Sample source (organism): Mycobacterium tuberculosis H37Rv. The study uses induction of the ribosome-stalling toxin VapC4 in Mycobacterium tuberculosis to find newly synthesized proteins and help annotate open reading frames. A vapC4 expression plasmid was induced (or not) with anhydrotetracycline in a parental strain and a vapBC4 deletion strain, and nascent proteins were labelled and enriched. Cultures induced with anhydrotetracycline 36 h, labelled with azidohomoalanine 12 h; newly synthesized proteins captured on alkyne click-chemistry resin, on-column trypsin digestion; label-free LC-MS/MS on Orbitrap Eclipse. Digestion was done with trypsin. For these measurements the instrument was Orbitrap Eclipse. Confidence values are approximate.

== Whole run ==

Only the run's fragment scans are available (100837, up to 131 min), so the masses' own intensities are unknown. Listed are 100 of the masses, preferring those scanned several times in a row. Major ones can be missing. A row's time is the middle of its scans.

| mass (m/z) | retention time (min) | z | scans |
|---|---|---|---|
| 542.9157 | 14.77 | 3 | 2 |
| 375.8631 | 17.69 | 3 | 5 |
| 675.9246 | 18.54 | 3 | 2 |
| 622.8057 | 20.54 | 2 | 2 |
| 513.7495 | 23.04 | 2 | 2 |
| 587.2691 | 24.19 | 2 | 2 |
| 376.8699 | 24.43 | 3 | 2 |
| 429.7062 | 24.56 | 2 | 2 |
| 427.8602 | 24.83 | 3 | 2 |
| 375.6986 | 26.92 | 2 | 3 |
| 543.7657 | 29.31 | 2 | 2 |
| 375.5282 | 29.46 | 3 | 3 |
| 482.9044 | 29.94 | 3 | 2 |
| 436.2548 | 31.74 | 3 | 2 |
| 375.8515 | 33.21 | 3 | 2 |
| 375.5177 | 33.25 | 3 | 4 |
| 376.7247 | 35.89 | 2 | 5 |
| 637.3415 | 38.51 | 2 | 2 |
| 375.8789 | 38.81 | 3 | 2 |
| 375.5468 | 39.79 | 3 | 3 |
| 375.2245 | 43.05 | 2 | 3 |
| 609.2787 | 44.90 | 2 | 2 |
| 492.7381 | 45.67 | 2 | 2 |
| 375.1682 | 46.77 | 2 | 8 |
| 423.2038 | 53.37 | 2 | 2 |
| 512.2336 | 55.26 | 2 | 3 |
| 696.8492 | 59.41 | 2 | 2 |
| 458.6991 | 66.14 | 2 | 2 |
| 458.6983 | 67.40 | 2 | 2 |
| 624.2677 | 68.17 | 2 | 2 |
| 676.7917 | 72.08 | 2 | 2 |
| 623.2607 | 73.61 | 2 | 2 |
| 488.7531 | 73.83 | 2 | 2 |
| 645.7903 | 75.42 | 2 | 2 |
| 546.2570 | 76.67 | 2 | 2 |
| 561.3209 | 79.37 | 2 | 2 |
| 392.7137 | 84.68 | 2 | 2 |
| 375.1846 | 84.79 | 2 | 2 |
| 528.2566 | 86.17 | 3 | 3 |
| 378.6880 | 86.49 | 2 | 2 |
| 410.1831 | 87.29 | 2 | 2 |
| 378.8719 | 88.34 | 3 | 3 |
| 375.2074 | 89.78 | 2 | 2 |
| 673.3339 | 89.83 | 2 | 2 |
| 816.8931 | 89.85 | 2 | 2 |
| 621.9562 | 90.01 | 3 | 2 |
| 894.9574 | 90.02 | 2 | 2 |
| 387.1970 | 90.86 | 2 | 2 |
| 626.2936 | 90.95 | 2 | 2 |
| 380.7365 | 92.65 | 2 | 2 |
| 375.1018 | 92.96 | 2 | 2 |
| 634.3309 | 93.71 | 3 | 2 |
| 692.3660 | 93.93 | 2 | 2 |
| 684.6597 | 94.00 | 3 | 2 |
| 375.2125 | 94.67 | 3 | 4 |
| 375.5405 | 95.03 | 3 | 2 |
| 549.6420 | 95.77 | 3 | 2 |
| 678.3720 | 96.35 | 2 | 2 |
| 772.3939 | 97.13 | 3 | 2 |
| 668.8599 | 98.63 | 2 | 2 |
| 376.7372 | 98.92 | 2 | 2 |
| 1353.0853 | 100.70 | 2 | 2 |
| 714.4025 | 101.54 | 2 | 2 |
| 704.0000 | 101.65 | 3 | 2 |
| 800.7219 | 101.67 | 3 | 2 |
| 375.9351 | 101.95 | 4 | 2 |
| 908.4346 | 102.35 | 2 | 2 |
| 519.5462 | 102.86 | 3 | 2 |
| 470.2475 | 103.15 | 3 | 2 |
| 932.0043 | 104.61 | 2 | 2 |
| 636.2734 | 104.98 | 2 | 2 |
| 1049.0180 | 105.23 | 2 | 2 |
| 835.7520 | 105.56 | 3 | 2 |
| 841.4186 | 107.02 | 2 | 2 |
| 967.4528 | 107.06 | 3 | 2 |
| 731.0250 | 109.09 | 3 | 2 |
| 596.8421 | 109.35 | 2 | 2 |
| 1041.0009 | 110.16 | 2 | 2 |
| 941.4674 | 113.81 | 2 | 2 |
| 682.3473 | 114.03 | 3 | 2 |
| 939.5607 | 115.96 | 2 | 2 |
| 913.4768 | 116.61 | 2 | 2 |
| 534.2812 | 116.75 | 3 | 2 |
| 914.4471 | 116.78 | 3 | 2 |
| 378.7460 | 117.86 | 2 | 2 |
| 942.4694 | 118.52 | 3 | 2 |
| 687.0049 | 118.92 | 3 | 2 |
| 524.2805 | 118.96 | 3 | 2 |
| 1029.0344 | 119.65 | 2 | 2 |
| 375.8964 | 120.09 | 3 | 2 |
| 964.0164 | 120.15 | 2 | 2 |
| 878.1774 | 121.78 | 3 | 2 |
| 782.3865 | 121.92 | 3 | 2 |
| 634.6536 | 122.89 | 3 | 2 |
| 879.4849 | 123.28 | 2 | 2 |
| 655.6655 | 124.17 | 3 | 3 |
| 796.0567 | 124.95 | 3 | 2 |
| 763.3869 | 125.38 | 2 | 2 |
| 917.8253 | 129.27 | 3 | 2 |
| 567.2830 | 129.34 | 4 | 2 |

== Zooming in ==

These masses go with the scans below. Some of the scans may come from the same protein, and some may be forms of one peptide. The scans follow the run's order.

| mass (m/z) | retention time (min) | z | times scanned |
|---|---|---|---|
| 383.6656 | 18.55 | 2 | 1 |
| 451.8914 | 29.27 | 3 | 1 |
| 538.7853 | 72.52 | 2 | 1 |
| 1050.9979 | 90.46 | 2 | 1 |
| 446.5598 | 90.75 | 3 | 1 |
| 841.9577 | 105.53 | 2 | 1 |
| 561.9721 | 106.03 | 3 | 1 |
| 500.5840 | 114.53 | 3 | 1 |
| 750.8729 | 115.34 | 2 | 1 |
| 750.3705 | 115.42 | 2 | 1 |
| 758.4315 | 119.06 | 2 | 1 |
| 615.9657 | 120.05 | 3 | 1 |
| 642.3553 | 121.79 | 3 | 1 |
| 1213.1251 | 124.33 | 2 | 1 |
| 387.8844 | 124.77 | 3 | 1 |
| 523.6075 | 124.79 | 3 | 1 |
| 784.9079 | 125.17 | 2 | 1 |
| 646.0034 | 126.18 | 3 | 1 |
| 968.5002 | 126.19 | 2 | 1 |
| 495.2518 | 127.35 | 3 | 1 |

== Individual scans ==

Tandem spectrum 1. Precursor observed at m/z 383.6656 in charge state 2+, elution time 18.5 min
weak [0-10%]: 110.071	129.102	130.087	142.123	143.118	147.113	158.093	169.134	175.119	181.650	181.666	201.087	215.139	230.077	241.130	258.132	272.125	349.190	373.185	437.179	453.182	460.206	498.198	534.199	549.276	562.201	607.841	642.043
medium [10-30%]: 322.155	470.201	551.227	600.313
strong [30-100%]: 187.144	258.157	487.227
Candidates, best first:
1. GC[Carbamidomethyl]AEAMK, 0.90
From: Adenosylhomocysteinase (ahcY, P9WGV3)
Annotated peaks: y1 147.113, y3 349.190, y5 549.276, y1-H2O 129.102, y1-NH3 130.087

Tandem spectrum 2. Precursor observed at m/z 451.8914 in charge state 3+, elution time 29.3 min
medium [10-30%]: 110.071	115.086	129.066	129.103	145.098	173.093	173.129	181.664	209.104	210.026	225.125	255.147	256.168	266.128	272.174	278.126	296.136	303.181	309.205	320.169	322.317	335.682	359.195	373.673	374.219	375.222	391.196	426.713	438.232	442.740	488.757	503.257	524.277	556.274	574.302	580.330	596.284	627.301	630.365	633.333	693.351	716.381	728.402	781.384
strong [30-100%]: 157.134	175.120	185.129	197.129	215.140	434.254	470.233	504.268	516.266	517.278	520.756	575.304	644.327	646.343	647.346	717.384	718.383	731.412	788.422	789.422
Candidates, best first:
1. ELATSAHQPM[Oxidation]PR, 0.99
From: Protease HtpX homolog (htpX, P9WHS5)
Annotated peaks: y1 175.120, y2 272.174, y4 516.266, y5 644.327, y6 781.384, y6++ 391.196, y7++ 426.713, y8++ 470.233, y9++ 520.756, y10++ 556.274, y2-NH3 255.147, y5-NH3 627.301, y6-CH4SO 717.384, y6-CH4SO++ 359.195, y7-CH4SO 788.422, y8-CH4SO++ 438.232, y9-CH4SO++ 488.757, y10-CH4SO++ 524.277, b2-H2O 225.125, a2 215.140, SAH-H2O internal 278.126, SAH internal 296.136, Imm-H 110.071
Probably co-isolated: LAAAAEAAGR [z=2] - b2 185.129, b3 256.168, y3 303.181, y4 374.219, y6 574.302

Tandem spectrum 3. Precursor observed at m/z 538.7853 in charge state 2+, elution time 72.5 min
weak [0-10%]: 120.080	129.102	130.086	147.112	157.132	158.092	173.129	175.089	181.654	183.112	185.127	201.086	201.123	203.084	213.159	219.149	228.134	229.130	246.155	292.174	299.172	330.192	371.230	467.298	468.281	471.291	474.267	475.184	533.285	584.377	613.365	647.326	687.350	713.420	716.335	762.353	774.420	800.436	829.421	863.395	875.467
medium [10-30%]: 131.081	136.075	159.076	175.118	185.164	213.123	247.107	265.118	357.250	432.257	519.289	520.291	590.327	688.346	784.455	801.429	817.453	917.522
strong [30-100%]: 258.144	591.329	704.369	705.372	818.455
Candidates, best first:
1. EYAEVQPLK, 0.90
From: Adenosylhomocysteinase (ahcY, P9WGV3)
Annotated peaks: y1 147.112, y3 357.250, y5 584.377, y6 713.420, y7 784.455, y8++ 474.267, y1-H2O 129.102, y1-NH3 130.086, y4-H2O 467.298, y4-NH3 468.281, b4-H2O 475.184, a2 265.118, Imm-Y 136.075
Probably co-isolated: SAVLNASSVAR [z=2] - b2 159.076, y1 175.118, y2 246.155, b3 258.144, b4 371.230, y4 432.257, y5 519.289, y6 590.327, y7 704.369, y8 817.453

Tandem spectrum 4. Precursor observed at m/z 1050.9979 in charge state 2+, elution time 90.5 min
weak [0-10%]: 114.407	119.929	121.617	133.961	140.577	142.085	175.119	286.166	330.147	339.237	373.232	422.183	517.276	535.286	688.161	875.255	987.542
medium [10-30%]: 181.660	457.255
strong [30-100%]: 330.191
Candidates, best first: no peptide assigned

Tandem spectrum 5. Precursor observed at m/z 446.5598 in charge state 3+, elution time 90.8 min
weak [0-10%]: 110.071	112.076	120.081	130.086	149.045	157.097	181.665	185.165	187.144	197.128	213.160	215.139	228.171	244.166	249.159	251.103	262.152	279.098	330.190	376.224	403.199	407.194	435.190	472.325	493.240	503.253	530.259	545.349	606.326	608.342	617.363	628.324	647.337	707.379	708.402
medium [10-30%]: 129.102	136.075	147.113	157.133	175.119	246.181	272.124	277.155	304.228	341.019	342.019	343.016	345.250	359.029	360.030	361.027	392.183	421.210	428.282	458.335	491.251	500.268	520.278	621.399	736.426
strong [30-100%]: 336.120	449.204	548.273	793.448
Compared with scan 2, the neutral mass is about 15.99 Da lighter. The peaks in common include that scan's y1. Moved by the same mass, divided by the ion's charge: that scan's y4 to 500.268, y5 to 628.324, y10++ to 548.273.
Candidates, best first:
1. ELATSAHQPMPR, 0.90
From: Protease HtpX homolog (htpX, P9WHS5)
Annotated peaks: y1 175.119, y4 500.268, y5 628.324, y10++ 548.273, a2 215.139, Imm-H 110.071
Probably co-isolated: VGDYLVVK [z=2] - y1 147.113, b2 157.097, y2 246.181, b3 272.124, y3 345.250, b4 435.190, y4 458.335, y5 621.399, b6 647.337, y6 736.426, y7 793.448

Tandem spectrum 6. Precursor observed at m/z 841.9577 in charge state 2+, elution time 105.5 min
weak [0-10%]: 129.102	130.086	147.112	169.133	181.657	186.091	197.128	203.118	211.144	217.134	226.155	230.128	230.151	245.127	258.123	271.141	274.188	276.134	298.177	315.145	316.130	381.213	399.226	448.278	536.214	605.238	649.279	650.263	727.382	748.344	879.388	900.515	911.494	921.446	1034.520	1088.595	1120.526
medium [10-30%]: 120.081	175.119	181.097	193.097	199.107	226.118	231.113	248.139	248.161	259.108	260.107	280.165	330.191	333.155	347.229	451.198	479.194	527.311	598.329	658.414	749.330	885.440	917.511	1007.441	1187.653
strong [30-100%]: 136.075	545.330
Candidates, best first:
1. LPVYDAIVVDAPPTGR, 0.90
From: ATPase BagA (bagA, P9WKX5)
Annotated peaks: y1 175.119, y6 598.329, y9 911.494, b2 211.144, Imm-Y 136.075
Probably co-isolated: QFGYGNVMQIPTVTK [z=2] - y1 147.112, y2 248.161, b2 276.134, b3 333.155, y3 347.229, y4 448.278, y5 545.330, y6 658.414, y8 917.511, y11 1187.653

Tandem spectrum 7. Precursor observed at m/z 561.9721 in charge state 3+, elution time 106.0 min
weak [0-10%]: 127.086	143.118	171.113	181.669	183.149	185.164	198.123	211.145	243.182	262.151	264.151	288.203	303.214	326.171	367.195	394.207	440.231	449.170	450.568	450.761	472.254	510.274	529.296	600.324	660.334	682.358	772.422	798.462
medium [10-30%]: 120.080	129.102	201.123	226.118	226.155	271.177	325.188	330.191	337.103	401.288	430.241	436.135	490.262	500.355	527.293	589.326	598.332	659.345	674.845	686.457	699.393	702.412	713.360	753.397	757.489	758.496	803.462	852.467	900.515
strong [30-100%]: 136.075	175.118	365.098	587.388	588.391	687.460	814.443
Candidates, best first:
1. LPVYDAIVVDAPPTGR picked at isotope +1, 0.85
From: ATPase BagA (bagA, P9WKX5)
Annotated peaks: y1 175.118, y4 430.241, y5 527.293, y5++ 264.151, y6 598.332, y7 713.360, b2 211.145, b6 659.345, b7 772.422, y5-NH3 510.274, a2 183.149, Imm-Y 136.075

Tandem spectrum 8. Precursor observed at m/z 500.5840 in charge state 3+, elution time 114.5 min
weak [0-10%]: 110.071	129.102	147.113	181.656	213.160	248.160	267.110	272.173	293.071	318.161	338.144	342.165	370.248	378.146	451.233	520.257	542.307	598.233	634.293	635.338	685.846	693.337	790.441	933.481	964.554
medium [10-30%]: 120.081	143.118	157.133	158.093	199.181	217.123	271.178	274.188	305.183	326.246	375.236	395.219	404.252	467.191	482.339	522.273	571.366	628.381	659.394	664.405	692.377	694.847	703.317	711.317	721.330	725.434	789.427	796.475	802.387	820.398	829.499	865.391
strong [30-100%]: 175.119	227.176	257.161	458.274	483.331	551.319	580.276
Candidates, best first:
1. IAEHEMPGLM[Oxidation]SLR, 0.99
From: Adenosylhomocysteinase (ahcY, P9WGV3)
Annotated peaks: y1 175.119, y3 375.236, y4 522.273, y6 692.377, y7 789.427, y7++ 395.219, b4 451.233, b5 580.276, b6 711.317, b8 865.391, y1-NH3 158.093, y2-NH3 271.178, y4-CH4SO 458.274, y6-CH4SO 628.381, y7-CH4SO 725.434, a2 157.133, AEHE internal 467.191, Imm-H 110.071
Probably co-isolated: ETVAHGGSVLFVGTK [z=3] - y1 147.113, y2 248.160, y3 305.183, y4 404.252, y5 551.319, y6 664.405, y10 964.554

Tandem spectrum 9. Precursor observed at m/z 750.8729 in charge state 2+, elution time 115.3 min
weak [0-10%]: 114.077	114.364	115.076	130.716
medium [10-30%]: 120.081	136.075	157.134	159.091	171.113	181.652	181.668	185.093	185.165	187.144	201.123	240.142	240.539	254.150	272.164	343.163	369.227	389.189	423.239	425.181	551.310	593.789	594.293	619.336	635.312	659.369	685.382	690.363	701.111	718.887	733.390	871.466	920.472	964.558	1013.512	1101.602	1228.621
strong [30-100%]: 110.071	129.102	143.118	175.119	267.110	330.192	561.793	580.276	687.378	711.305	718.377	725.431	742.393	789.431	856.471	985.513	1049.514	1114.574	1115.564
Candidates, best first:
1. IAEHEMPGLM[Oxidation]SLR picked at isotope +1, 0.85
From: Adenosylhomocysteinase (ahcY, P9WGV3)
Annotated peaks: y1 175.119, y7 789.431, y8 920.472, y9 1049.514, y10++ 593.789, b5 580.276, y7-CH4SO 725.431, y8-CH4SO 856.471, y9-CH4SO 985.513, y10-CH4SO++ 561.793, a2 157.134, p-CH4SO++ 718.377, Imm-H 110.071, y10++ iso1 594.293

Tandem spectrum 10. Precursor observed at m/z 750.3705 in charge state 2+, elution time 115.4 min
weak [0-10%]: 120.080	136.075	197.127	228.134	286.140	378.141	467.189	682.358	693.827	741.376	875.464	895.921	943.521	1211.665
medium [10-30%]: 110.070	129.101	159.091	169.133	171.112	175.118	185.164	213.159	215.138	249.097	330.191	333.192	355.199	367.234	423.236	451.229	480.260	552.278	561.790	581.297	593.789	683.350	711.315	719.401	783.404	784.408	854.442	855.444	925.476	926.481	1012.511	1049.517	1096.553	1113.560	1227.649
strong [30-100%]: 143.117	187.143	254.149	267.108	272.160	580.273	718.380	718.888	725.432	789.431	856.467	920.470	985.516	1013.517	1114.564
The same neutral mass as scan 8, at another charge. Shared peaks include that scan's b4, b5, b6, y1 and y7.
Candidates, best first:
1. IAEHEMPGLM[Oxidation]SLR, 0.99
From: Adenosylhomocysteinase (ahcY, P9WGV3)
Annotated peaks: y1 175.118, y7 789.431, y8 920.470, y9 1049.517, y10++ 593.789, y12++ 693.827, b4 451.229, b5 580.273, b6 711.315, y7-CH4SO 725.432, y8-CH4SO 856.467, y9-CH4SO 985.516, y10-CH4SO++ 561.790, a4 423.236, a5 552.278, p-H2O++ 741.376, Imm-H 110.070

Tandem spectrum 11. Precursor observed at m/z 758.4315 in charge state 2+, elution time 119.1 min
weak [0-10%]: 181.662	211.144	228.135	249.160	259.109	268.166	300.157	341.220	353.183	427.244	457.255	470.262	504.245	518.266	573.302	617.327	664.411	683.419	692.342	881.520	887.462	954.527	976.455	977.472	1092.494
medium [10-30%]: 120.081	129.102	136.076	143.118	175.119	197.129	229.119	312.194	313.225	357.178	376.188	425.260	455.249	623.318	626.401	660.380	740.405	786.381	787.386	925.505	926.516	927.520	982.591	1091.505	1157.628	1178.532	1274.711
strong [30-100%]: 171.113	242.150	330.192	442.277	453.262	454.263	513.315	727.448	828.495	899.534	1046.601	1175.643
Candidates, best first:
1. IGAVEFATTIAPGLR, 0.99
From: ATPase BagA (bagA, P9WKX5)
Annotated peaks: y1 175.119, y4 442.277, y5 513.315, y6 626.401, y7 727.448, y8 828.495, y9 899.534, y10 1046.601, y11 1175.643, y12 1274.711, b2 171.113, b3 242.150, b4 341.220, b5 470.262, b6 617.327, y9-H2O 881.520, y11-H2O 1157.628, a2 143.118, a4 313.225, GAV internal 228.135, VE internal 229.119, PGL internal 268.166, AVE internal 300.157, GAVE internal 357.178, VEF internal 376.188, Imm-F 120.081

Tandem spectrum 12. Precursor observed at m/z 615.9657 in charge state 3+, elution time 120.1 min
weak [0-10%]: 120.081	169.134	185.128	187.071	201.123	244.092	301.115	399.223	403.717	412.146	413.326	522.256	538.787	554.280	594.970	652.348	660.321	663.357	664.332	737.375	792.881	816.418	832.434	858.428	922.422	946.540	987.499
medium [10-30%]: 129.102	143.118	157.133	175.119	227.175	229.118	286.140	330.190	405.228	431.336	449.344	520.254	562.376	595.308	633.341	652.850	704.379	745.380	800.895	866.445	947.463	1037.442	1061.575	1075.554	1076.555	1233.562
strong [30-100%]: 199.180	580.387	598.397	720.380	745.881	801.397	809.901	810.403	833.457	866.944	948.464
Candidates, best first:
1. ALLDAEPVDFDGQHYR, 0.90
From: Possible oxidoreductase (Rv2893, I6YEN3)
Annotated peaks: y1 175.119, y5 660.321, y7 922.422, y8 1037.442, y10 1233.562, b2 185.128, b6-H2O 595.308, a2 157.133, Imm-F 120.081
Probably co-isolated: ILEGENLKDQALDMVR [z=3] - b2 227.175, y3 405.228, y4 520.254, y5 633.341, y6 704.379, y7 832.434, y8 947.463, y9 1075.554

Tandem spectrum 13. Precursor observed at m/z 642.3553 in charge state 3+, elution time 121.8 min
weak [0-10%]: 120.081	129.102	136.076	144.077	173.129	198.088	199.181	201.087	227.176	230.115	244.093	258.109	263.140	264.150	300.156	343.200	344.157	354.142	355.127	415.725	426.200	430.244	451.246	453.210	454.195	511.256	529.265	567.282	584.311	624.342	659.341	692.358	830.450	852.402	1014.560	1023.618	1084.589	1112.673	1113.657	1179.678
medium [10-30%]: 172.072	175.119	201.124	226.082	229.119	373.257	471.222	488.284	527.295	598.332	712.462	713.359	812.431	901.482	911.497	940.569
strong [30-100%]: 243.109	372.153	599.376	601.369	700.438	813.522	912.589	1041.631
Relative to scan 6, the neutral mass is about 242.14 Da heavier. The peaks in common include that scan's y1, y6 and y9.
Candidates, best first:
1. NKLPVYDAIVVDAPPTGR, 0.99
From: ATPase BagA (bagA, P9WKX5)
Annotated peaks: y1 175.119, y4 430.244, y5 527.295, y5++ 264.150, y6 598.332, y7 713.359, y8 812.431, y9 911.497, b7 830.450, b7++ 415.725, b8 901.482, b8++ 451.246, b9 1014.560, Imm-Y 136.076
Probably co-isolated: NGAEVLVLDVVR [z=2] - b2 172.072, b3 243.109, b4 372.153, y3 373.257, b5 471.222, y4 488.284, y5 601.369, y6 700.438, y7 813.522, y8 912.589, y9 1041.631, y10 1112.673

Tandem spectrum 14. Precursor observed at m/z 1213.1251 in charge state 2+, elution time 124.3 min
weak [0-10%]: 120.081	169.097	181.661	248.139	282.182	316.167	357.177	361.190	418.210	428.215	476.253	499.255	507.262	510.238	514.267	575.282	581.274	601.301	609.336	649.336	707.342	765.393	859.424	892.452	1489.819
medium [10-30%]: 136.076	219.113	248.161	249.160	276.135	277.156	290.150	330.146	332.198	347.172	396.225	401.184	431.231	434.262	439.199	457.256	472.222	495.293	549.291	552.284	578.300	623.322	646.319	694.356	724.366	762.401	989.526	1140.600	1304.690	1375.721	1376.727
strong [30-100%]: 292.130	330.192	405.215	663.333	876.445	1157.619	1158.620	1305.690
Candidates, best first:
1. LYQFAAAGDLAFPAINVNDSVTK, 0.99
From: Adenosylhomocysteinase (ahcY, P9WGV3)
Annotated peaks: y2 248.161, y4 434.262, y5 549.291, y6 663.333, y7 762.401, y8 876.445, y9 989.526, y11 1157.619, y12 1304.690, y13 1375.721, b2 277.156, b3 405.215, b4 552.284, b5 623.322, b6 694.356, b7 765.393, y8-NH3 859.424, y11-NH3 1140.600, a2 249.160, PA internal 169.097, FA internal 219.113, QF-CO internal 248.139, QF internal 276.135, PAI internal 282.182, FAA internal 290.150, YQ internal 292.130, AFP internal 316.167, LAF internal 332.198, QFA internal 347.172, AGDL internal 357.177, FAAA internal 361.190, PAIN internal 396.225, QFAA internal 418.210, YQF internal 439.199, PAINV internal 495.293, YQFA internal 510.238, PAINVN internal 609.336, Imm-F 120.081, Imm-Y 136.076, y11 iso1 1158.620, y12 iso1 1305.690, y13 iso1 1376.727

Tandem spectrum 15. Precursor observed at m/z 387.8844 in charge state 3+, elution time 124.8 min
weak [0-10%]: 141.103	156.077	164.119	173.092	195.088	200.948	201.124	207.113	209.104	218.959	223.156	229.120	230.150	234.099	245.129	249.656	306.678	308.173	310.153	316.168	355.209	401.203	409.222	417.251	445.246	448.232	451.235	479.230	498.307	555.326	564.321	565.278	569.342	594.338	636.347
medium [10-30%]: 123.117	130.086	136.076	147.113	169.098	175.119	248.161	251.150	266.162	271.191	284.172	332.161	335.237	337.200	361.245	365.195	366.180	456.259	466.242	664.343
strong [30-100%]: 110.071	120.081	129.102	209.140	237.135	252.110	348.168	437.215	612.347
Candidates, best first:
1. HVEALGGHLTK, 0.99
From: Adenosylhomocysteinase (ahcY, P9WGV3)
Annotated peaks: y1 147.113, y2 248.161, y3 361.245, y4 498.307, y4++ 249.656, y5 555.326, y6 612.347, y6++ 306.678, y8+++ 266.162, b2 237.135, b3 366.180, b4 437.215, b7 664.343, b8++ 401.203, y1-H2O 129.102, y1-NH3 130.086, y2-H2O 230.150, y6-H2O 594.338, b3-H2O 348.168, a2 209.140, a4 409.222, a7 636.347, GH internal 195.088, VE-CO internal 201.124, HL-CO internal 223.156, VE internal 229.120, HL internal 251.150, GGH internal 252.110, GHL internal 308.173, LGGH internal 365.195, Imm-H 110.071

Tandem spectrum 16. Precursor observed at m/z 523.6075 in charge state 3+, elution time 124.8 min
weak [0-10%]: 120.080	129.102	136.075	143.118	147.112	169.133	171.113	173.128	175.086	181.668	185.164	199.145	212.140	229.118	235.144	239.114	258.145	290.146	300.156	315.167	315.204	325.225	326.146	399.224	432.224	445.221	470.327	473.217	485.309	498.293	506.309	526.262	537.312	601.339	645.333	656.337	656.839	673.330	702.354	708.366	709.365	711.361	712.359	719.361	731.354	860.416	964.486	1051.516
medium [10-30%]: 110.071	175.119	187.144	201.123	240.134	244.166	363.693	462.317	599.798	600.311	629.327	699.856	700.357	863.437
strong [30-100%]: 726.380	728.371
Candidates, best first:
1. IGSLFSTHPPIEDR, 0.99
From: Protease HtpX homolog (htpX, P9WHS5)
Annotated peaks: y1 175.119, y2 290.146, y5 629.327, y5++ 315.167, y6 726.380, y6++ 363.693, y7 863.437, y7++ 432.224, y8 964.486, y9 1051.516, y9++ 526.262, y10++ 599.798, y11++ 656.337, y12++ 699.856, y13++ 728.371, b2 171.113, b3 258.145, y6-H2O 708.366, y13-H2O++ 719.361, b3-H2O 240.134, a2 143.118, SL-CO internal 173.128, SL internal 201.123, TH internal 239.114, STH internal 326.146, FSTH internal 473.217, Imm-H 110.071, Imm-F 120.080, y11++ iso1 656.839, y12++ iso1 700.357
Probably co-isolated: ADIVVLDIEDAVAPK [z=3] - y1 147.112, y2 244.166, b3 300.156, y3 315.204, b4 399.224, y5 485.309, b5 498.293

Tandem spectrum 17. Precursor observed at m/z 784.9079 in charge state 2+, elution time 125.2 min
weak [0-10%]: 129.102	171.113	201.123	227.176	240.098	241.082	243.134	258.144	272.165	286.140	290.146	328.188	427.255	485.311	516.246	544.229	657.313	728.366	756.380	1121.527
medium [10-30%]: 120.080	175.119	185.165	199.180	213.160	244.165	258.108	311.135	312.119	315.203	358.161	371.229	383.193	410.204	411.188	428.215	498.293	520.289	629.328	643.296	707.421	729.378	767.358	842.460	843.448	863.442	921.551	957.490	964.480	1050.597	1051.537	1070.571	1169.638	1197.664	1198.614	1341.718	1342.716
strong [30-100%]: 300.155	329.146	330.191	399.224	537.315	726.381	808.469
Same neutral mass as scan 16, in a different charge state and at about the same time. Recurring here: scan 16's y1, y2, y5, y6, y7, y8, y9 and y13++.
Candidates, best first:
1. IGSLFSTHPPIEDR, 0.99
From: Protease HtpX homolog (htpX, P9WHS5)
Annotated peaks: y1 175.119, y2 290.146, y5 629.328, y6 726.381, y7 863.442, y8 964.480, y9 1051.537, y13++ 728.366, b2 171.113, b3 258.144, b4 371.229, b8 843.448, Imm-F 120.080

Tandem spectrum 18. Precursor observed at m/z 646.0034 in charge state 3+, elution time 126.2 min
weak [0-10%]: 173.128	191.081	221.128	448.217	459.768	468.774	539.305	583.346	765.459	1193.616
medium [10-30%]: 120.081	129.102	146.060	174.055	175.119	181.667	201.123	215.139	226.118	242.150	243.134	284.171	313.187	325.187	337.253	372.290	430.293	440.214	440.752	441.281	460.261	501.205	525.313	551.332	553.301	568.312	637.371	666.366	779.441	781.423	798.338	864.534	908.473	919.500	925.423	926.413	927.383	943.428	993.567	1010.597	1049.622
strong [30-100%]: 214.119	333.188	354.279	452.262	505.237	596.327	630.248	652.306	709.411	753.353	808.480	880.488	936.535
Candidates, best first:
1. VNVKPQVDLW[Trp->Kynurenin]TFGDTGR, 0.90
From: Adenosylhomocysteinase (ahcY, P9WGV3)
Annotated peaks: y1 175.119, y3 333.188, y4 448.217, y5 505.237, y6 652.306, y7 753.353, y8 943.428, b2 214.119, b3 313.187, b4 441.281, b7 765.459, b8 880.488, b8++ 440.752, b9 993.567, y8-H2O 925.423, b6-NH3++ 325.187, PQ internal 226.118, PQVD internal 440.214, PQVDL internal 553.301, Imm-F 120.081

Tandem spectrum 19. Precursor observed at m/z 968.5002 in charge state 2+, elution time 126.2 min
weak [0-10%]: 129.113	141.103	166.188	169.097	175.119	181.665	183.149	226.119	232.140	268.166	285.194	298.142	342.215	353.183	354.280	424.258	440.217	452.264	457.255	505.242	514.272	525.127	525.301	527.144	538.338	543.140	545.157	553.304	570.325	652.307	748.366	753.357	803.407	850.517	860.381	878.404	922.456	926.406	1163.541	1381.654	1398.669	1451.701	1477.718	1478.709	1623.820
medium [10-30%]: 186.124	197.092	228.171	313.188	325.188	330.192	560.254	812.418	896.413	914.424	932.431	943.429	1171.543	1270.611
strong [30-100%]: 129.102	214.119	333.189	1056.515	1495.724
Same neutral mass as scan 18, in a different charge state and at about the same time. The peaks in common include that scan's b2, b3, y1, y3, y5, y6, y7 and y8.
Candidates, best first:
1. VNVKPQVDLW[Trp->Kynurenin]TFGDTGR, 0.90
From: Adenosylhomocysteinase (ahcY, P9WGV3)
Annotated peaks: y1 175.119, y2 232.140, y3 333.189, y5 505.242, y6 652.307, y7 753.357, y8 943.429, y9 1056.515, y10 1171.543, y11 1270.611, y12 1398.669, y13 1495.724, y13++ 748.366, y14 1623.820, y14++ 812.418, b2 214.119, b3 313.188, b5 538.338, y8-NH3 926.406, y12-NH3 1381.654, y13-H2O 1477.718, y13-NH3 1478.709, y14-H2O++ 803.407, b2-NH3 197.092, b4-NH3 424.258, a2 186.124, a3 285.194, PQ internal 226.119, VK internal 228.171, PQV internal 325.188, NVK internal 342.215, PQVD internal 440.217, PQVDL internal 553.304, Imm-R 129.113

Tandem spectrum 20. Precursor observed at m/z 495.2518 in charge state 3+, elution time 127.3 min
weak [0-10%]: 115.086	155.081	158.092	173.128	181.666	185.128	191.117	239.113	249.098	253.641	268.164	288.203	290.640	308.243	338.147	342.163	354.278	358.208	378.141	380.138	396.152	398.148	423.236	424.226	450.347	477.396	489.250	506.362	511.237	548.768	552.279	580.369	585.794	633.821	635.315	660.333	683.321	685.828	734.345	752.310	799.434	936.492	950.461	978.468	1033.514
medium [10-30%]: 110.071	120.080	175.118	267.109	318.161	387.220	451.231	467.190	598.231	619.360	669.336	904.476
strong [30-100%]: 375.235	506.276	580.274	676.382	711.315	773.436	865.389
Relative to scan 10, the neutral mass is about 15.99 Da lighter. Shared peaks include scan 10's b4, b5, b6 and y1. Moved by the same mass, divided by the ion's charge: scan 10's y7 to 773.436, y8 to 904.476, y9 to 1033.514, y10++ to 585.794, y12++ to 685.828.
Candidates, best first:
1. IAEHEMPGLMSLR, 0.99
From: Adenosylhomocysteinase (ahcY, P9WGV3)
Annotated peaks: y1 175.118, y2 288.203, y3 375.235, y4 506.276, y4++ 253.641, y5 619.360, y6 676.382, y7 773.436, y7++ 387.220, y8 904.476, y9 1033.514, y10++ 585.794, y12++ 685.828, b2 185.128, b4 451.231, b5 580.274, b5++ 290.640, b6 711.315, b8 865.389, b9 978.468, y1-NH3 158.092, y3-NH3 358.208, a4 423.236, a5 552.279, a6 683.321, p-H2O+++ 489.250, PG internal 155.081, EH-CO internal 239.113, EH-H2O internal 249.098, EH internal 267.109, PGL internal 268.164, AEH internal 338.147, EHE-H2O internal 378.141, HEM-H2O internal 380.138, EHE internal 396.152, HEM internal 398.148, AEHE internal 467.190, Imm-H 110.071

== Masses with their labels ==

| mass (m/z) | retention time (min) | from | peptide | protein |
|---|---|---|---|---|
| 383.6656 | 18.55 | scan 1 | GC[Carbamidomethyl]AEAMK | ahcY |
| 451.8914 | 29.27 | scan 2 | ELATSAHQPM[Oxidation]PR | htpX |
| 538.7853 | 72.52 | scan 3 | EYAEVQPLK | ahcY |
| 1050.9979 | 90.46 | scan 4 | unassigned | - |
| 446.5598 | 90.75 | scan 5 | ELATSAHQPMPR | htpX |
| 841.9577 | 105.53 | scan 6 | LPVYDAIVVDAPPTGR | bagA |
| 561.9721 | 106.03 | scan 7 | LPVYDAIVVDAPPTGR picked at isotope +1 | bagA |
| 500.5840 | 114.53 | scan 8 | IAEHEMPGLM[Oxidation]SLR | ahcY |
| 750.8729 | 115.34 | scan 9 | IAEHEMPGLM[Oxidation]SLR picked at isotope +1 | ahcY |
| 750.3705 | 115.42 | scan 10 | IAEHEMPGLM[Oxidation]SLR | ahcY |
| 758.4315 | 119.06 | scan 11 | IGAVEFATTIAPGLR | bagA |
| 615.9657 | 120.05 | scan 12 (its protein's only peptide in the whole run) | ALLDAEPVDFDGQHYR | Possible oxidoreductase (I6YEN3) (rests on one peptide) |
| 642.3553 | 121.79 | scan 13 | NKLPVYDAIVVDAPPTGR | bagA |
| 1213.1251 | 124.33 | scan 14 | LYQFAAAGDLAFPAINVNDSVTK | ahcY |
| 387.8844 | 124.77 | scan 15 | HVEALGGHLTK | ahcY |
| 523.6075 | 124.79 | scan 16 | IGSLFSTHPPIEDR | htpX |
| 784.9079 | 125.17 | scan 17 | IGSLFSTHPPIEDR | htpX |
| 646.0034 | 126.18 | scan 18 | VNVKPQVDLW[Trp->Kynurenin]TFGDTGR | ahcY |
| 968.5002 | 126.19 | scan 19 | VNVKPQVDLW[Trp->Kynurenin]TFGDTGR | ahcY |
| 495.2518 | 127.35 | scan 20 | IAEHEMPGLMSLR | ahcY |

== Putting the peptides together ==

- Scans 1, 3, 8, 9, 10, 14, 15, 18, 19 and 20: 6 peptides of Adenosylhomocysteinase (ahcY, P9WGV3). These scans cover residues 38-50, 52-60, 226-248, 289-295, 381-397 and 461-471 of its 495 residues.
- Scans 2, 5, 16 and 17: 2 peptides of Protease HtpX homolog (htpX, P9WHS5). These scans cover residues 80-91 and 263-276 of its 286 residues.
- Scans 6, 7, 11 and 13: 3 peptides of ATPase BagA (bagA, P9WKX5). These scans cover residues 119-133 and 151-168 of its 340 residues.